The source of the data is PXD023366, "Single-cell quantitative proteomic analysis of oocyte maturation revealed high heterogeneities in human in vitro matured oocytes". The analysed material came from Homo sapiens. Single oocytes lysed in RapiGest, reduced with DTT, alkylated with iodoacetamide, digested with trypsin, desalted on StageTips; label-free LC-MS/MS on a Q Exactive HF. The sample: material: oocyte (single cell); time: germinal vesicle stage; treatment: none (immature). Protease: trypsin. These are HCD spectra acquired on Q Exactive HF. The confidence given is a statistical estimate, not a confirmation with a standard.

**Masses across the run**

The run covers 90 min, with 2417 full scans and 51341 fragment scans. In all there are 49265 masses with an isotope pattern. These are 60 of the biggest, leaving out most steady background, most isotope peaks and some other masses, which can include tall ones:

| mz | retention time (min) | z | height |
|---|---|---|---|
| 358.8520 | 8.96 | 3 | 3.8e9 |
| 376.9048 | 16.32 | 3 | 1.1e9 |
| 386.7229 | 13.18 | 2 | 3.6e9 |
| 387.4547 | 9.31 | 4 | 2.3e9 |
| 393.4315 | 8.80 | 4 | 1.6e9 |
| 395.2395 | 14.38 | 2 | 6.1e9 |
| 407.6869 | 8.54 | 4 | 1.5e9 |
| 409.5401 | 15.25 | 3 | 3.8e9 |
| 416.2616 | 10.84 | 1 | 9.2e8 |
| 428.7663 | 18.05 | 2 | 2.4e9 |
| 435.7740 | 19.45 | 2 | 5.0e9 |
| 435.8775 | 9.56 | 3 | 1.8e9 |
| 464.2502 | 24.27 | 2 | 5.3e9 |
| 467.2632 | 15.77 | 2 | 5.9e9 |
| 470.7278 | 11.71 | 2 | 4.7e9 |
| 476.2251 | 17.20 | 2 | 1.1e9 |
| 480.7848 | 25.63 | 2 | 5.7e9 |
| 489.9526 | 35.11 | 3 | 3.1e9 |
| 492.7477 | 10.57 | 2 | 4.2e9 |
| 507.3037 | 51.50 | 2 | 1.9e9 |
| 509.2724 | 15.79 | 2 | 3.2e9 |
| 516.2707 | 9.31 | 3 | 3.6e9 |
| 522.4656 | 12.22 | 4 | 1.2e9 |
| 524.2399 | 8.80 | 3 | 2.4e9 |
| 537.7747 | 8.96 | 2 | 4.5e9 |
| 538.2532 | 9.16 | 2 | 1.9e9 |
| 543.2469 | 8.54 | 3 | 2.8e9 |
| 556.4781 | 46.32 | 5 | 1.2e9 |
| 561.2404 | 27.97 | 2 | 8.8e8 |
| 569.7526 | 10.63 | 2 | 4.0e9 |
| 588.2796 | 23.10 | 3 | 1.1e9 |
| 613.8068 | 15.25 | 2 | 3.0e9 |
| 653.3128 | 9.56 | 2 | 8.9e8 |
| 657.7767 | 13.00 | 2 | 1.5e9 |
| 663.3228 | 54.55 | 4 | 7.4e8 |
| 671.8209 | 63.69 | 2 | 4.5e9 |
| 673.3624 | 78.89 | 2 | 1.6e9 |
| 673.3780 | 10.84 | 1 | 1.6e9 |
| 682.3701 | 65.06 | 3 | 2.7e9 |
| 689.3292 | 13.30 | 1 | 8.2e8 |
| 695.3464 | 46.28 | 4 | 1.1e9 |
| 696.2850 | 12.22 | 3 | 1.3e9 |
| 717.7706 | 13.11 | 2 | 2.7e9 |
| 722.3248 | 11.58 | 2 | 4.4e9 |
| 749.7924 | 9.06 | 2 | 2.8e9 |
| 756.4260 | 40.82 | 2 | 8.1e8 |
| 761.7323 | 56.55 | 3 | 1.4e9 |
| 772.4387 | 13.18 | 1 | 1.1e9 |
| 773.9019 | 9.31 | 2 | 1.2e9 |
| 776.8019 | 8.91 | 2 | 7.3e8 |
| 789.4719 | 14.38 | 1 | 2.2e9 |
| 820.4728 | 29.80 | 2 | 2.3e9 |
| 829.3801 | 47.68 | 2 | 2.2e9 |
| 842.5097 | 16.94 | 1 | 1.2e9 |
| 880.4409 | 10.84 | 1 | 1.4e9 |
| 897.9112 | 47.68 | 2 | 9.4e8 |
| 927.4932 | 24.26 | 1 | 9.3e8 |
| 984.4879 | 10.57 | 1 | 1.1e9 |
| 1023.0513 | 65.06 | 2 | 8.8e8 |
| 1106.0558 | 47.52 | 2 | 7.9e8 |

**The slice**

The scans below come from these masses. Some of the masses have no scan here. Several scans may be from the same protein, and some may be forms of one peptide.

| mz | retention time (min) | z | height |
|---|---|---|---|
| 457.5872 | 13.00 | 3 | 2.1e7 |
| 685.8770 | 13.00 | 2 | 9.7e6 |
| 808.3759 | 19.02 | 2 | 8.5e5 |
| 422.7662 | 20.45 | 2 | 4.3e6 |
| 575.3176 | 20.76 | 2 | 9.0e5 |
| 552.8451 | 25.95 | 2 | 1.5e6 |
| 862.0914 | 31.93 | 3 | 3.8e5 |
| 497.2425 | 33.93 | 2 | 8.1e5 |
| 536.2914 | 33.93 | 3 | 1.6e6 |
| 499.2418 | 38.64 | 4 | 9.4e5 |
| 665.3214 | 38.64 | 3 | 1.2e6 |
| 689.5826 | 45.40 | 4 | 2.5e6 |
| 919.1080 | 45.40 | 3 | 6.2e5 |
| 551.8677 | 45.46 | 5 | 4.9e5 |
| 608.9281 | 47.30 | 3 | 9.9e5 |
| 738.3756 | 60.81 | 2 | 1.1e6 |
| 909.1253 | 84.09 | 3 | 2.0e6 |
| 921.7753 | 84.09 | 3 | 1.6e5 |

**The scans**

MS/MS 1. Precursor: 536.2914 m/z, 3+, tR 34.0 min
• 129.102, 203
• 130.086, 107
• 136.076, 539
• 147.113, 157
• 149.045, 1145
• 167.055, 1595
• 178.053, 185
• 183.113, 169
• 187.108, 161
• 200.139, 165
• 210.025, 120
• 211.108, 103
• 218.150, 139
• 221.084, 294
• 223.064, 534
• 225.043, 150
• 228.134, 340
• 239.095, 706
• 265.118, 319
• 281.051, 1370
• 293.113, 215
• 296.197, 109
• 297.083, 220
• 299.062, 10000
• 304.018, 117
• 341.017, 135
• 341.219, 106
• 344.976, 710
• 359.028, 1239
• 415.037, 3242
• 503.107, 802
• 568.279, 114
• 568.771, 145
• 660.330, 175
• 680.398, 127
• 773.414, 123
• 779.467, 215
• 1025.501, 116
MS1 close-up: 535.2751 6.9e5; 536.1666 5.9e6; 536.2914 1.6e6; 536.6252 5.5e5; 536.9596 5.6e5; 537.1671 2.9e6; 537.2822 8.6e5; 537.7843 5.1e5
Suggested sequence: LNLLQN(+0.98)HLGNDGVAK
Confidence: probable, 85%
Could also be: none of these - outside chance, 15%
Peaks accounted for:
m/z 129.102: y1-H2O+
m/z 130.086: y1-NH3+
m/z 147.113: y1+
m/z 200.139: a2+
m/z 211.108: b2-NH3+
m/z 218.150: y2+
m/z 228.134: b2+
m/z 341.219: b3+
m/z 568.279: y11-H2O++
m/z 568.771: y11-NH3++
m/z 660.330: y7+
m/z 773.414: y8+
m/z 1025.501: y10+

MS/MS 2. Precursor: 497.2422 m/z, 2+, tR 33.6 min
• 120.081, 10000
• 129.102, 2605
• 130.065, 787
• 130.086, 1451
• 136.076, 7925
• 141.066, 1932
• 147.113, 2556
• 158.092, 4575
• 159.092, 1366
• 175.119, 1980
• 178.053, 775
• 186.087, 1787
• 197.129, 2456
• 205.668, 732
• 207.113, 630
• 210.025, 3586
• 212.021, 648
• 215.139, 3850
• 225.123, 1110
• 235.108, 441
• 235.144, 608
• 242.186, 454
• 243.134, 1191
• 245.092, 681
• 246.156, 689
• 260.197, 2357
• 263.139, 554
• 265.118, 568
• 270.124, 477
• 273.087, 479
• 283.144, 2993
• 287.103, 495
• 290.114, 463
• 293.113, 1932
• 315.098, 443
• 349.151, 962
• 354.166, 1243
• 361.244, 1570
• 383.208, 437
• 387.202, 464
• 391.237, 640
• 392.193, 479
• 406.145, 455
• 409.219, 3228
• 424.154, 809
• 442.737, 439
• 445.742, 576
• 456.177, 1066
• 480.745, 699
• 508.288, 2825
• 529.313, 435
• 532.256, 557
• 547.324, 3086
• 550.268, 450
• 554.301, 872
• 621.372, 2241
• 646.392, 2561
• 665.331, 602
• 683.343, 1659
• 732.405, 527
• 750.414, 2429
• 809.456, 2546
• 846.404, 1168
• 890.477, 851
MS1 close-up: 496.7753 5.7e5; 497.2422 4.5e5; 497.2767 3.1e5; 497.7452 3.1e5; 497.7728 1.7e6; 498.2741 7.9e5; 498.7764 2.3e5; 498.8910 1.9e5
Suggested sequence: FYEYMLK
Confidence: secure, 99%
Could also be: none
Peaks accounted for:
m/z 120.081: immonium F
m/z 129.102: y1-H2O+
m/z 130.086: y1-NH3+
m/z 136.076: immonium Y
m/z 147.113: y1+
m/z 242.186: y2-H2O+
m/z 260.197: y2+
m/z 283.144: a2+
m/z 391.237: y3+
m/z 406.145: internal EYM-H2O
m/z 424.154: internal EYM
m/z 456.177: internal YEY
m/z 554.301: y4+
m/z 665.331: y5-H2O+
m/z 683.343: y5+
m/z 846.404: y6+
Probable co-eluting peptide: ELELVYAR, charge 2, m/z 496.77; its peaks: y1+ 175.119, b2+ 243.134, y2+ 246.156, y3+ 409.219, y4+ 508.288, y5+ 621.372, y6+ 750.414

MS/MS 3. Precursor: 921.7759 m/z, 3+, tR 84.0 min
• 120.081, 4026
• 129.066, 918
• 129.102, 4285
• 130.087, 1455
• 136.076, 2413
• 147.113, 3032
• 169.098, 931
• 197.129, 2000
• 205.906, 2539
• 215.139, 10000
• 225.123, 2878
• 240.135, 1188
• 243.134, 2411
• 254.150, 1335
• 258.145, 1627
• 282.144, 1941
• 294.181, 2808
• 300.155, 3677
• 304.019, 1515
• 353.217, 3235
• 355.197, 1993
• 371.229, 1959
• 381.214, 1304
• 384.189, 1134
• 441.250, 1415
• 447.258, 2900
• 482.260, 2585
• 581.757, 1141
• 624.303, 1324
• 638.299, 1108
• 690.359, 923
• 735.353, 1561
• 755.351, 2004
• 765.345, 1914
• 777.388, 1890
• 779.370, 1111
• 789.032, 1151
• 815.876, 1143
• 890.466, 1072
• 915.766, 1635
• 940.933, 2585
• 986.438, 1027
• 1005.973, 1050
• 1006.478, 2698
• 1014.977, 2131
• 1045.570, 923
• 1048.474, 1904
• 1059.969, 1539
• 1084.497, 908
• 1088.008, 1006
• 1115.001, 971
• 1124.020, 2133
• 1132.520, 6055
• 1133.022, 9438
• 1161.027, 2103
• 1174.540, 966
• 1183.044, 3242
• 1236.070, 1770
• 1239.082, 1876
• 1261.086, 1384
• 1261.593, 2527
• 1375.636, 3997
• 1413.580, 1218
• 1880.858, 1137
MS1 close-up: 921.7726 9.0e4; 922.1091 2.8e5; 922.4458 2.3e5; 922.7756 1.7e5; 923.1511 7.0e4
Suggested sequence: EIGVTPASQPGSIIPNSNLDYMFFK with a potassium ion in place of a proton (+37.956 Da); the site is not settled
Confidence: uncertain, 40%
Could also be: none of these - uncertain, 60%
Peaks accounted for:
m/z 120.081: immonium F
m/z 129.102: y1-H2O+
m/z 130.087: y1-NH3+
m/z 136.076: immonium Y
m/z 147.113: y1+
m/z 169.098: internal PA
m/z 215.139: a2+
m/z 225.123: b2-H2O+
m/z 240.135: internal GVT-H2O
m/z 243.134: b2+
m/z 258.145: internal GVT
m/z 282.144: b3-H2O+
m/z 294.181: y2+
m/z 300.155: b3+
m/z 355.197: internal GVTP
m/z 371.229: internal IGVT
m/z 381.214: b4-H2O+
m/z 384.189: internal PASQ
m/z 441.250: y3+
m/z 482.260: b5-H2O+
m/z 735.353: y5+
m/z 915.766: precursor-H2O+++
m/z 940.933: y16++
m/z 1048.474: y18++
m/z 1124.020: y20-NH3++
m/z 1132.520: y20++
m/z 1133.022: y20++ 13C
m/z 1174.540: y21-NH3++
m/z 1183.044: y21++
m/z 1261.086: y23++
m/z 1261.593: y23++ 13C
m/z 1413.580: y11+
m/z 1880.858: y16+

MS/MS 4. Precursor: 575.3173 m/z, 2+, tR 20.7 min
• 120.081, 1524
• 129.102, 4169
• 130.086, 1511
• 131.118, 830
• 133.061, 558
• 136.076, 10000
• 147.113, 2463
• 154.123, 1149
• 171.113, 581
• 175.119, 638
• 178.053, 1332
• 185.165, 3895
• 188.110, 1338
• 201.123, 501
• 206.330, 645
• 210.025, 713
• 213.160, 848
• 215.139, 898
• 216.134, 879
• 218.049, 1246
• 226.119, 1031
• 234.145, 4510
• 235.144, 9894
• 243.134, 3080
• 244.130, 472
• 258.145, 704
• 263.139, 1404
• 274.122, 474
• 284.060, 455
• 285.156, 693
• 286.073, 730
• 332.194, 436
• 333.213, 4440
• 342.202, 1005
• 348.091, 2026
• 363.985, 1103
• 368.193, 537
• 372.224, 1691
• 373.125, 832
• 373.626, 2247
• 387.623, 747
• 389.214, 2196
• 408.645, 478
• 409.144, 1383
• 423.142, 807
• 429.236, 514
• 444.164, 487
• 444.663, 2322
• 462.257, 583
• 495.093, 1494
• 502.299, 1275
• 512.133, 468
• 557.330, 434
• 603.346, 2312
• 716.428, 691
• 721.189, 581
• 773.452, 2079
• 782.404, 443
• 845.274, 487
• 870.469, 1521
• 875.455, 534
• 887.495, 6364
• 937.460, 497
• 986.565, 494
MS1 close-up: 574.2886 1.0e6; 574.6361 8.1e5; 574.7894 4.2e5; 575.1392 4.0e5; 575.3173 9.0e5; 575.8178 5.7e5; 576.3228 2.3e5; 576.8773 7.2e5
Suggested sequence: YVNGLTLGGQK
Confidence: secure, 99%
Could also be: none
Peaks accounted for:
m/z 129.102: y1-H2O+
m/z 130.086: y1-NH3+
m/z 136.076: immonium Y
m/z 147.113: y1+
m/z 171.113: internal GL
m/z 215.139: internal LT
m/z 235.144: a2+
m/z 258.145: y2-NH3+
m/z 263.139: b2+
m/z 285.156: internal NGL
m/z 332.194: y3+
m/z 389.214: y4+
m/z 502.299: y5+
m/z 603.346: y6+
m/z 716.428: y7+
m/z 773.452: y8+
m/z 870.469: y9-NH3+
m/z 875.455: b9+
m/z 887.495: y9+
m/z 986.565: y10+

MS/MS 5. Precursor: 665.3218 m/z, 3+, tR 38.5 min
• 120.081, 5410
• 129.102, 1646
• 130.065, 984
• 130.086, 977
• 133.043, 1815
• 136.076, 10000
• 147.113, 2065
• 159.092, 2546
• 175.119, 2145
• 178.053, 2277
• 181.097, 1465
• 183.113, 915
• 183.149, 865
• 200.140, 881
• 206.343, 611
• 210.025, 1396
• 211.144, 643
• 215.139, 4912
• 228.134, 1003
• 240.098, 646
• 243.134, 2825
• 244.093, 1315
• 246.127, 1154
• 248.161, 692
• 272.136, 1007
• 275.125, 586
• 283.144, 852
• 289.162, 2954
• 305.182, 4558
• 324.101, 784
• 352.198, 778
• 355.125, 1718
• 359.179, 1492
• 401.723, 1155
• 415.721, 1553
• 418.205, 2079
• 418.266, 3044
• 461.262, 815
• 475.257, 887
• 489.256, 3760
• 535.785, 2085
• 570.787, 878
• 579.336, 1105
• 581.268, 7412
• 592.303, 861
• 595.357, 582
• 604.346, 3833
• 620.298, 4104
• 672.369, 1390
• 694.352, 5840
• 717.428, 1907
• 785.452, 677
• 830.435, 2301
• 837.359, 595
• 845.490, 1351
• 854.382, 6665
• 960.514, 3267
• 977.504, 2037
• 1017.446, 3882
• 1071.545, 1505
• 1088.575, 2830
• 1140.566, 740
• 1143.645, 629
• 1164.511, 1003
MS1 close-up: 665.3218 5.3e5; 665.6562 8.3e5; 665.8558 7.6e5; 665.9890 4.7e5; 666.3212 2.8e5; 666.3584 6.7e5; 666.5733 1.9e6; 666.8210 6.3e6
Suggested sequence: LTHHMPLFYC(+57.02)LYENR
Confidence: secure, 99%
Could also be: none
Peaks accounted for:
m/z 120.081: immonium F
m/z 133.043: immonium C(cam)
m/z 136.076: immonium Y
m/z 175.119: y1+
m/z 183.149: internal PL-CO
m/z 211.144: internal PL
m/z 215.139: b2+
m/z 244.093: internal EN
m/z 272.136: y2-NH3+
m/z 275.125: internal HH
m/z 289.162: y2+
m/z 324.101: internal YC(+57.02)
m/z 352.198: b3+
m/z 359.179: b6++
m/z 415.721: b7++
m/z 418.205: y3+
m/z 461.262: a4+
m/z 489.256: b4+
m/z 570.787: b9++
m/z 581.268: y4+
m/z 592.303: a5+
m/z 620.298: b5+
m/z 694.352: y5+
m/z 830.435: b7+
m/z 837.359: y6-NH3+
m/z 854.382: y6+
m/z 977.504: b8+
m/z 1017.446: y7+
m/z 1140.566: b9+
m/z 1164.511: y8+
Probable co-eluting peptide: LEQDQLWIGTK, charge 2, m/z 665.85; its peaks: y1+ 147.113, b2+ 243.134, y2+ 248.161, y3+ 305.182, y4+ 418.266, y5+ 604.346, y6+ 717.428, y7+ 845.490, y8+ 960.514, y9+ 1088.575

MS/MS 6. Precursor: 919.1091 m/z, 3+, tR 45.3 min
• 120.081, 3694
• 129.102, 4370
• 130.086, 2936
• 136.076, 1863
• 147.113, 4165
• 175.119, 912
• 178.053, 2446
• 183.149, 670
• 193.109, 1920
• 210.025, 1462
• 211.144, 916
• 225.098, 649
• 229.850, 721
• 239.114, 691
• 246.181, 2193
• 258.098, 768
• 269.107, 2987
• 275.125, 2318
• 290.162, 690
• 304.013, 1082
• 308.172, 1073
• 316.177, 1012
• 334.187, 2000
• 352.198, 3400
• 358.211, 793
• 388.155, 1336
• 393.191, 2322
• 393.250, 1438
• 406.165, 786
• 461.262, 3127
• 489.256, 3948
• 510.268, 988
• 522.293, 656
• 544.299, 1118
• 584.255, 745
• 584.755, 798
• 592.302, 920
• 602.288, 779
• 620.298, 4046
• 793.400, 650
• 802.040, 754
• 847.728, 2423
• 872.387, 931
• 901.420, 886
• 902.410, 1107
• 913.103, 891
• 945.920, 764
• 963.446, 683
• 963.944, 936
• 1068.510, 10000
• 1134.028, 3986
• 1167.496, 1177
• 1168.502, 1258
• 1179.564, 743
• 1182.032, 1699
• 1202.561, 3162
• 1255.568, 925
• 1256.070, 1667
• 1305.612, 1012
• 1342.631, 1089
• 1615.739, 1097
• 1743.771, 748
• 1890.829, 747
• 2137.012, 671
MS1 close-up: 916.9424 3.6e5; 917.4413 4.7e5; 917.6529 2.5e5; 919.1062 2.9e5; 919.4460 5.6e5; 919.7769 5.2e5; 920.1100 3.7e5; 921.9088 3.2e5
Relative to scan 5, this peptide measures about 761.36 Da heavier. Shared peaks include that scan's b3+, b4+ and b5+. Shifted by that mass: that scan's y3+ to 1179.564 (y9+ here), y4+ to 1342.631 (y10+ here), y6+ to 1615.739 (y12+ here).
Suggested sequence: LTHHMPLFYC(+57.02)LYENREEEFVK
Confidence: secure, 99%
Could also be: none
Peaks accounted for:
m/z 120.081: immonium F
m/z 129.102: y1-H2O+
m/z 130.086: y1-NH3+
m/z 136.076: immonium Y
m/z 147.113: y1+
m/z 183.149: internal PL-CO
m/z 211.144: internal PL
m/z 239.114: internal TH
m/z 246.181: y2+
m/z 269.107: internal HM
m/z 275.125: internal HH
m/z 334.187: b3-H2O+
m/z 352.198: b3+
m/z 358.211: internal PLF
m/z 393.250: y3+
m/z 406.165: internal HHM
m/z 461.262: a4+
m/z 489.256: b4+
m/z 522.293: y4+
m/z 584.255: internal LFYC(+57.02)
m/z 592.302: a5+
m/z 602.288: b5-H2O+
m/z 620.298: b5+
m/z 802.040: y18+++
m/z 847.728: y19+++
m/z 901.420: b14-H2O++
m/z 913.103: precursor-H2O+++
m/z 963.446: y14++
m/z 963.944: y14++ 13C
m/z 1068.510: y16++
m/z 1134.028: y17++
m/z 1179.564: y9+
m/z 1182.032: b18++
m/z 1202.561: y18++
m/z 1255.568: b19++
m/z 1256.070: b19++ 13C
m/z 1342.631: y10+
m/z 1615.739: y12+

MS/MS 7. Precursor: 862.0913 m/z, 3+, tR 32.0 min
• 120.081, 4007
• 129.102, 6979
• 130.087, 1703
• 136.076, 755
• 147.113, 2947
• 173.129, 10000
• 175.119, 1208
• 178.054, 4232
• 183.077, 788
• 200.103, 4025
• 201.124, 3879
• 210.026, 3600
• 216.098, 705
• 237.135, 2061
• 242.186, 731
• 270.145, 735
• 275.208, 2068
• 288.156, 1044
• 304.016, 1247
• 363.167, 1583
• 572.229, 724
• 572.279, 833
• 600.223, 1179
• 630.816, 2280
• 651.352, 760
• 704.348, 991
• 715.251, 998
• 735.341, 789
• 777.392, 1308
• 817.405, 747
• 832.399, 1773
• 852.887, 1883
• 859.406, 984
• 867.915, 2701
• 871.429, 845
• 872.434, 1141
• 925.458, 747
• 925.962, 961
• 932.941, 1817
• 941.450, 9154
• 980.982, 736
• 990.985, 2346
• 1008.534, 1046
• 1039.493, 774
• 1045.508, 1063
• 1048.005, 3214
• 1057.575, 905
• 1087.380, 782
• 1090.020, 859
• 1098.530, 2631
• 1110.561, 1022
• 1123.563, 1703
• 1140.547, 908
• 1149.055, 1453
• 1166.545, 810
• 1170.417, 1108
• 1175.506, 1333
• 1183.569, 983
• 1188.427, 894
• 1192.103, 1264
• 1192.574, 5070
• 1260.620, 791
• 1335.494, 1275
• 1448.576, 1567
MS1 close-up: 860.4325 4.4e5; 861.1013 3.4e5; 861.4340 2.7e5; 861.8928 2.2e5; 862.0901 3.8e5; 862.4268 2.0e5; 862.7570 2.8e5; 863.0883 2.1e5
Suggested sequence: SLSTTNVFAC(+57.02)SDRPTVIYSSNHK
Confidence: secure, 99%
Could also be: none
Peaks accounted for:
m/z 120.081: immonium F
m/z 129.102: y1-H2O+
m/z 130.087: y1-NH3+
m/z 136.076: immonium Y
m/z 147.113: y1+
m/z 173.129: a2+
m/z 201.124: b2+
m/z 216.098: internal TN
m/z 270.145: b3-H2O+
m/z 288.156: b3+
m/z 572.279: y5+
m/z 651.352: y11++
m/z 735.341: y6+
m/z 832.399: y14++
m/z 859.406: y15-NH3++
m/z 867.915: y15++
m/z 925.458: b17++
m/z 925.962: b17++ 13C
m/z 932.941: y16-NH3++
m/z 941.450: y16++
m/z 990.985: y17++
m/z 1039.493: y18-NH3++
m/z 1048.005: y18++
m/z 1090.020: y19-NH3++
m/z 1098.530: y19++
m/z 1140.547: y20-NH3++
m/z 1149.055: y20++
m/z 1183.569: y21-H2O++
m/z 1192.574: y21++

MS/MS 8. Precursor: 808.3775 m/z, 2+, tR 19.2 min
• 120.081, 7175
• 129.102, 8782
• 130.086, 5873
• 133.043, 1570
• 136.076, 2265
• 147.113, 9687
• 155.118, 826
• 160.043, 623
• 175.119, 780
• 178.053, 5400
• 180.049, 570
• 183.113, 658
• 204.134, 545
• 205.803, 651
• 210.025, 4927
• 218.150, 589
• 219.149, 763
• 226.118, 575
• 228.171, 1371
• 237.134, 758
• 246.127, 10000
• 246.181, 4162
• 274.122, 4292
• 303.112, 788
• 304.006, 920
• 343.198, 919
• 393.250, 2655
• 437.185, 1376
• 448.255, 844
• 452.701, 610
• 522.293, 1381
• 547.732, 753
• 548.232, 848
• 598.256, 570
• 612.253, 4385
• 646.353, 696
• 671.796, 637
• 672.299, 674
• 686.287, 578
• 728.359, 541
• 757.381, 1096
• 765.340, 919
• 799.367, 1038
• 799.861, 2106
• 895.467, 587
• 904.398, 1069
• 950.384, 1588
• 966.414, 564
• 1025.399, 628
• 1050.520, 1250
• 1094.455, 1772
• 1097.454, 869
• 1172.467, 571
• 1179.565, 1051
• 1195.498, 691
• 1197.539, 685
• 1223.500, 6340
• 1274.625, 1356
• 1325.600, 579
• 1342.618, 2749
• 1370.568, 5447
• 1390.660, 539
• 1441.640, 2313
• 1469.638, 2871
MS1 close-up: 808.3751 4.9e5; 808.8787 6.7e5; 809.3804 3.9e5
Relative to scan 6, this peptide measures about 1139.57 Da lighter. Recurring here: that scan's y1+, y2+, y3+, y4+, y9+ and y10+. Moved by the same mass, divided by the ion's charge: scan 6's b18++ to 612.253 (b9++ here).
Suggested sequence: C(+57.02)LYENREEEFVK
Confidence: secure, 99%
Could also be: none
Peaks accounted for:
m/z 120.081: immonium F
m/z 129.102: y1-H2O+
m/z 130.086: y1-NH3+
m/z 133.043: a1+
m/z 136.076: immonium Y
m/z 147.113: y1+
m/z 228.171: y2-H2O+
m/z 246.127: a2+
m/z 246.181: y2+
m/z 274.122: b2+
m/z 393.250: y3+
m/z 437.185: b3+
m/z 522.293: y4+
m/z 547.732: b8++
m/z 548.232: b8++ 13C
m/z 612.253: b9++
m/z 728.359: y11++
m/z 799.367: precursor-H2O++
m/z 799.861: precursor-NH3++
m/z 1050.520: y8+
m/z 1094.455: b8+
m/z 1179.565: y9+
m/z 1195.498: a9+
m/z 1223.500: b9+
m/z 1325.600: y10-NH3+
m/z 1342.618: y10+
m/z 1370.568: b10+
m/z 1441.640: a11+
m/z 1469.638: b11+

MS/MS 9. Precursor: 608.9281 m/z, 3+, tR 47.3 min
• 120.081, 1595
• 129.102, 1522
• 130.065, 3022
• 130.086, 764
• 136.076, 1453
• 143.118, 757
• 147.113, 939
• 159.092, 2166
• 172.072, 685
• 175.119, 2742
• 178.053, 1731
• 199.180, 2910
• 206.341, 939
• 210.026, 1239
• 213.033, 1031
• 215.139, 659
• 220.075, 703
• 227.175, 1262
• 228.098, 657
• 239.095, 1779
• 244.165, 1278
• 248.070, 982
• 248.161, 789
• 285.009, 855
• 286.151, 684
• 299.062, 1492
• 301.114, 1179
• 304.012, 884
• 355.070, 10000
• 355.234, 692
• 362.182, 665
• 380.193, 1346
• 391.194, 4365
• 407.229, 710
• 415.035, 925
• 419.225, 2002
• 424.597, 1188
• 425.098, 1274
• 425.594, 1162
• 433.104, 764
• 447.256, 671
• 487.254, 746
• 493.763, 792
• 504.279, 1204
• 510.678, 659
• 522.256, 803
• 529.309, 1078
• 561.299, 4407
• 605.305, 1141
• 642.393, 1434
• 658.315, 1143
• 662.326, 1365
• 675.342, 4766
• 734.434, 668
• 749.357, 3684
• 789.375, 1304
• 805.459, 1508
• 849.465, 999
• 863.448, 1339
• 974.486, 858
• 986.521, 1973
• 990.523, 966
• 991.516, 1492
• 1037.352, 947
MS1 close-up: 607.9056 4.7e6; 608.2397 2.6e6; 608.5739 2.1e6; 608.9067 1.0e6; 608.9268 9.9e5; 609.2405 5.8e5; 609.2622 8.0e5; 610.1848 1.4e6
Suggested sequence: ELHIFDNDLNGISER + an iron(III) ion in place of three protons (+52.911 Da) (site open)
Confidence: probable, 90%
Could also be: none
Peaks accounted for:
m/z 120.081: immonium F
m/z 175.119: y1+
m/z 286.151: y2-H2O+
m/z 391.194: y3+
m/z 433.104: b3+
m/z 487.254: y4-NH3+
m/z 504.279: y4+
m/z 561.299: y5+
m/z 658.315: y6-NH3+
m/z 675.342: y6+
m/z 1037.352: b8+

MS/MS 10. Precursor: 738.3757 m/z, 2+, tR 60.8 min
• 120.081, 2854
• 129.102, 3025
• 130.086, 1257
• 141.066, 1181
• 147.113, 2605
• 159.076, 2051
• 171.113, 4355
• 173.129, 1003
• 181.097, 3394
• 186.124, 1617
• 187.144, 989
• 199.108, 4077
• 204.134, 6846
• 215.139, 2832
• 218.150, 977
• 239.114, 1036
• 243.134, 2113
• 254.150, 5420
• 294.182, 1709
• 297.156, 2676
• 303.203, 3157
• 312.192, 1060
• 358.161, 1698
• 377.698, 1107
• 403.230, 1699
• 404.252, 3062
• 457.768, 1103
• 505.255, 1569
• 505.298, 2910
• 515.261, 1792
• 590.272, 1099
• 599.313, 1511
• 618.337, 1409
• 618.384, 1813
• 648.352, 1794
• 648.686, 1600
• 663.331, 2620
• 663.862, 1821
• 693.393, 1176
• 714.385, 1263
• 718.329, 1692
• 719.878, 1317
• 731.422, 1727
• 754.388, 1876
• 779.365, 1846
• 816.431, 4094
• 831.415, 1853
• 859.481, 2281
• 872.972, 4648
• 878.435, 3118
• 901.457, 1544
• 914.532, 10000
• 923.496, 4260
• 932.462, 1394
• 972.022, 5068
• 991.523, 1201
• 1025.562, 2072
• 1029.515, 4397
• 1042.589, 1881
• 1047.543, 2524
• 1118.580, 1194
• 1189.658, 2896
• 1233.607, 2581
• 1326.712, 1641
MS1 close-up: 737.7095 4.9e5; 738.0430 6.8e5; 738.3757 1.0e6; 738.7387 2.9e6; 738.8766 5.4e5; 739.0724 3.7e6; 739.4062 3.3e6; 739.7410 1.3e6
Suggested sequence: IEDAGMQLLCGGLR
Confidence: probable, 90%
Could also be: none
Peaks accounted for:
m/z 215.139: a2+
m/z 243.134: b2+
m/z 358.161: b3+
m/z 505.255: y5+
m/z 618.337: y6+
m/z 731.422: y7+
m/z 859.481: y8+
m/z 1047.543: y10+
m/z 1118.580: y11+
m/z 1233.607: y12+

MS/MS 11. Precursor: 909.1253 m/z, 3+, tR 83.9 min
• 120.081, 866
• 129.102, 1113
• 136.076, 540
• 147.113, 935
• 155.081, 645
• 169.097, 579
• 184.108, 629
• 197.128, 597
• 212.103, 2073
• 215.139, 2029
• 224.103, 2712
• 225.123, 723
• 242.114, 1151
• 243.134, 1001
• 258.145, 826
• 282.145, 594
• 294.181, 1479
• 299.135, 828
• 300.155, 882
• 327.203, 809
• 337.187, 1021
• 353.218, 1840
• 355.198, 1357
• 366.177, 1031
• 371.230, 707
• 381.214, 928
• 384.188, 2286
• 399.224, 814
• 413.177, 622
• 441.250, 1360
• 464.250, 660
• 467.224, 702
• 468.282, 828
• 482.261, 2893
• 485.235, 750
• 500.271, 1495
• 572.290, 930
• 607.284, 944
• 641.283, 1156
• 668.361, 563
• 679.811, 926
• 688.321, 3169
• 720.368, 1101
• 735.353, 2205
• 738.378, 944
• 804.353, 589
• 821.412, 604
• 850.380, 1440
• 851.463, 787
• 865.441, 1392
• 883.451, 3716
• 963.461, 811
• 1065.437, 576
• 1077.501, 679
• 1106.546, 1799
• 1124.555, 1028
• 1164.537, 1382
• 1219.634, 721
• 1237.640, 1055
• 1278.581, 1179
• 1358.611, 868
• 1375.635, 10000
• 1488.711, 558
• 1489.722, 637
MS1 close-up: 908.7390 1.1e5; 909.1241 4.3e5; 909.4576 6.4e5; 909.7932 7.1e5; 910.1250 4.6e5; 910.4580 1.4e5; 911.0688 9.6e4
Suggested sequence: EIGVTPASQPGSIIPNSNLDYMFFK
Confidence: secure, 99%
Could also be: none
Peaks accounted for:
m/z 120.081: immonium F
m/z 129.102: y1-H2O+
m/z 136.076: immonium Y
m/z 147.113: y1+
m/z 155.081: internal PG
m/z 169.097: internal PA
m/z 184.108: internal PN-CO
m/z 212.103: internal PN
m/z 215.139: a2+
m/z 224.103: internal PGS-H2O
m/z 225.123: b2-H2O+
m/z 242.114: internal PGS
m/z 243.134: b2+
m/z 258.145: internal GVT
m/z 282.145: b3-H2O+
m/z 294.181: y2+
m/z 299.135: internal PNS
m/z 300.155: b3+
m/z 355.198: internal GVTP
m/z 371.230: a4+
m/z 381.214: b4-H2O+
m/z 384.188: internal PASQ
m/z 399.224: b4+
m/z 413.177: internal PNSN
m/z 441.250: y3+
m/z 468.282: internal PGSII
m/z 482.261: b5-H2O+
m/z 500.271: b5+
m/z 572.290: y4+
m/z 668.361: b7+
m/z 679.811: y11-NH3++
m/z 688.321: y11++
m/z 735.353: y5+
m/z 850.380: y6+
m/z 865.441: b9-H2O+
m/z 883.451: b9+
m/z 963.461: y7+
m/z 1077.501: y8+
m/z 1106.546: b12-H2O+
m/z 1124.555: b12+
m/z 1164.537: y9+
m/z 1219.634: b13-H2O+
m/z 1237.640: b13+
m/z 1278.581: y10+
m/z 1358.611: y11-NH3+
m/z 1375.635: y11+
m/z 1488.711: y12+
m/z 1489.722: y12+ 13C

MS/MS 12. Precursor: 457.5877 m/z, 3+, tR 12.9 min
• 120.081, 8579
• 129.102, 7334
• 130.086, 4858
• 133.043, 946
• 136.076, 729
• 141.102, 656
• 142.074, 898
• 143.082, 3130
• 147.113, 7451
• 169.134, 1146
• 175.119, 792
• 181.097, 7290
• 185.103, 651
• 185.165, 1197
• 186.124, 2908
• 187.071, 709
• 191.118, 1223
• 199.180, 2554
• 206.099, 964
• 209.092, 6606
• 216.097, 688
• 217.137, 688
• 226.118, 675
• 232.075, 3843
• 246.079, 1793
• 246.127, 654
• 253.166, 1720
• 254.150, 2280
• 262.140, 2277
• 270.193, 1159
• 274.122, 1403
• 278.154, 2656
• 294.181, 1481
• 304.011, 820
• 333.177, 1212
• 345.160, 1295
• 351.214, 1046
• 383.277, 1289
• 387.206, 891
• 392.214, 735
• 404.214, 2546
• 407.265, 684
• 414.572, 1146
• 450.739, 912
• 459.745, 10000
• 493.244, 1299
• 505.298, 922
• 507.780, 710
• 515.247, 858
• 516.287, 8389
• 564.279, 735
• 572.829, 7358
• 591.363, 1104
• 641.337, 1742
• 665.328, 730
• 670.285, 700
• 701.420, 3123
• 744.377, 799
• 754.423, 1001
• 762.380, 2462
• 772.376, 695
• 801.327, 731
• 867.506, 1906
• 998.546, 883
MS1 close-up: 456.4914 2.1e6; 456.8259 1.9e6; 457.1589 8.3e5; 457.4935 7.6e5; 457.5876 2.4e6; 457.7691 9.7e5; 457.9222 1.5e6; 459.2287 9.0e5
Suggested sequence: EPLIRPTASQMK
Confidence: secure, 99%
Could also be: none
Peaks accounted for:
m/z 129.102: y1-H2O+
m/z 130.086: y1-NH3+
m/z 147.113: y1+
m/z 209.092: b2-H2O+
m/z 278.154: y2+
m/z 383.277: internal LIR
m/z 414.572: y11+++
m/z 450.739: y8-H2O++
m/z 459.745: y8++
m/z 493.244: y4+
m/z 516.287: y9++
m/z 564.279: y5+
m/z 572.829: y10++
m/z 591.363: b5-H2O+
m/z 665.328: y6+
m/z 744.377: y7-H2O+
m/z 762.380: y7+

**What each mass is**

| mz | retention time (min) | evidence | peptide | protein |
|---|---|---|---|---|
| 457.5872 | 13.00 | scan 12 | EPLIRPTASQMK | NLRP11 |
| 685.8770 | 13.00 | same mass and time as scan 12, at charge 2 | EPLIRPTASQMK | NLRP11 |
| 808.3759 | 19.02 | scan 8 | C(+57.02)LYENREEEFVK | NLRP11 |
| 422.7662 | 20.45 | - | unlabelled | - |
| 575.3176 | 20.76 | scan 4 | YVNGLTLGGQK | PFN1 |
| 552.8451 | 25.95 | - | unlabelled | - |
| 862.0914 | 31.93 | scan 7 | SLSTTNVFAC(+57.02)SDRPTVIYSSNHK | DDB1 |
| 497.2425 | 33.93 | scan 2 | FYEYMLK | SLC9A6 |
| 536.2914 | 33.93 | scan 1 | LNLLQN(+0.98)HLGNDGVAK | NLRP11 |
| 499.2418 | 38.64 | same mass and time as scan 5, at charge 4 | LTHHMPLFYC(+57.02)LYENR | NLRP11 |
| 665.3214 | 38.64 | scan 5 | LTHHMPLFYC(+57.02)LYENR | NLRP11 |
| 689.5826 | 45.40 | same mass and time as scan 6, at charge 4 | LTHHMPLFYC(+57.02)LYENREEEFVK | NLRP11 |
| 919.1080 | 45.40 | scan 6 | LTHHMPLFYC(+57.02)LYENREEEFVK | NLRP11 |
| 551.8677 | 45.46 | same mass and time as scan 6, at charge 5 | LTHHMPLFYC(+57.02)LYENREEEFVK | NLRP11 |
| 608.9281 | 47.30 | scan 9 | ELHIFDNDLNGISER, carrying an iron(III) ion in place of three protons (+52.911 Da) at an undetermined site | NLRP11 |
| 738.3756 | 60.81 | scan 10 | IEDAGMQLLCGGLR | NLRP11 |
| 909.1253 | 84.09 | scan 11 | EIGVTPASQPGSIIPNSNLDYMFFK | NLRP11 |
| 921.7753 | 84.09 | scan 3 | EIGVTPASQPGSIIPNSNLDYMFFK plus a potassium ion in place of a proton (+37.956 Da), site not determined (only a guess) | NLRP11, if the peptide is right |

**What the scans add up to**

- Scans 1, 5, 6, 8, 9, 10, 11 and 12: 8 peptides of NACHT, LRR and PYD domains-containing protein 11 (NLRP11, P59045). These scans cover residues 539-559, 606-617, 637-651, 872-885, 922-936 and 990-1014 of its 1033 residues. Scan 3 may belong here too.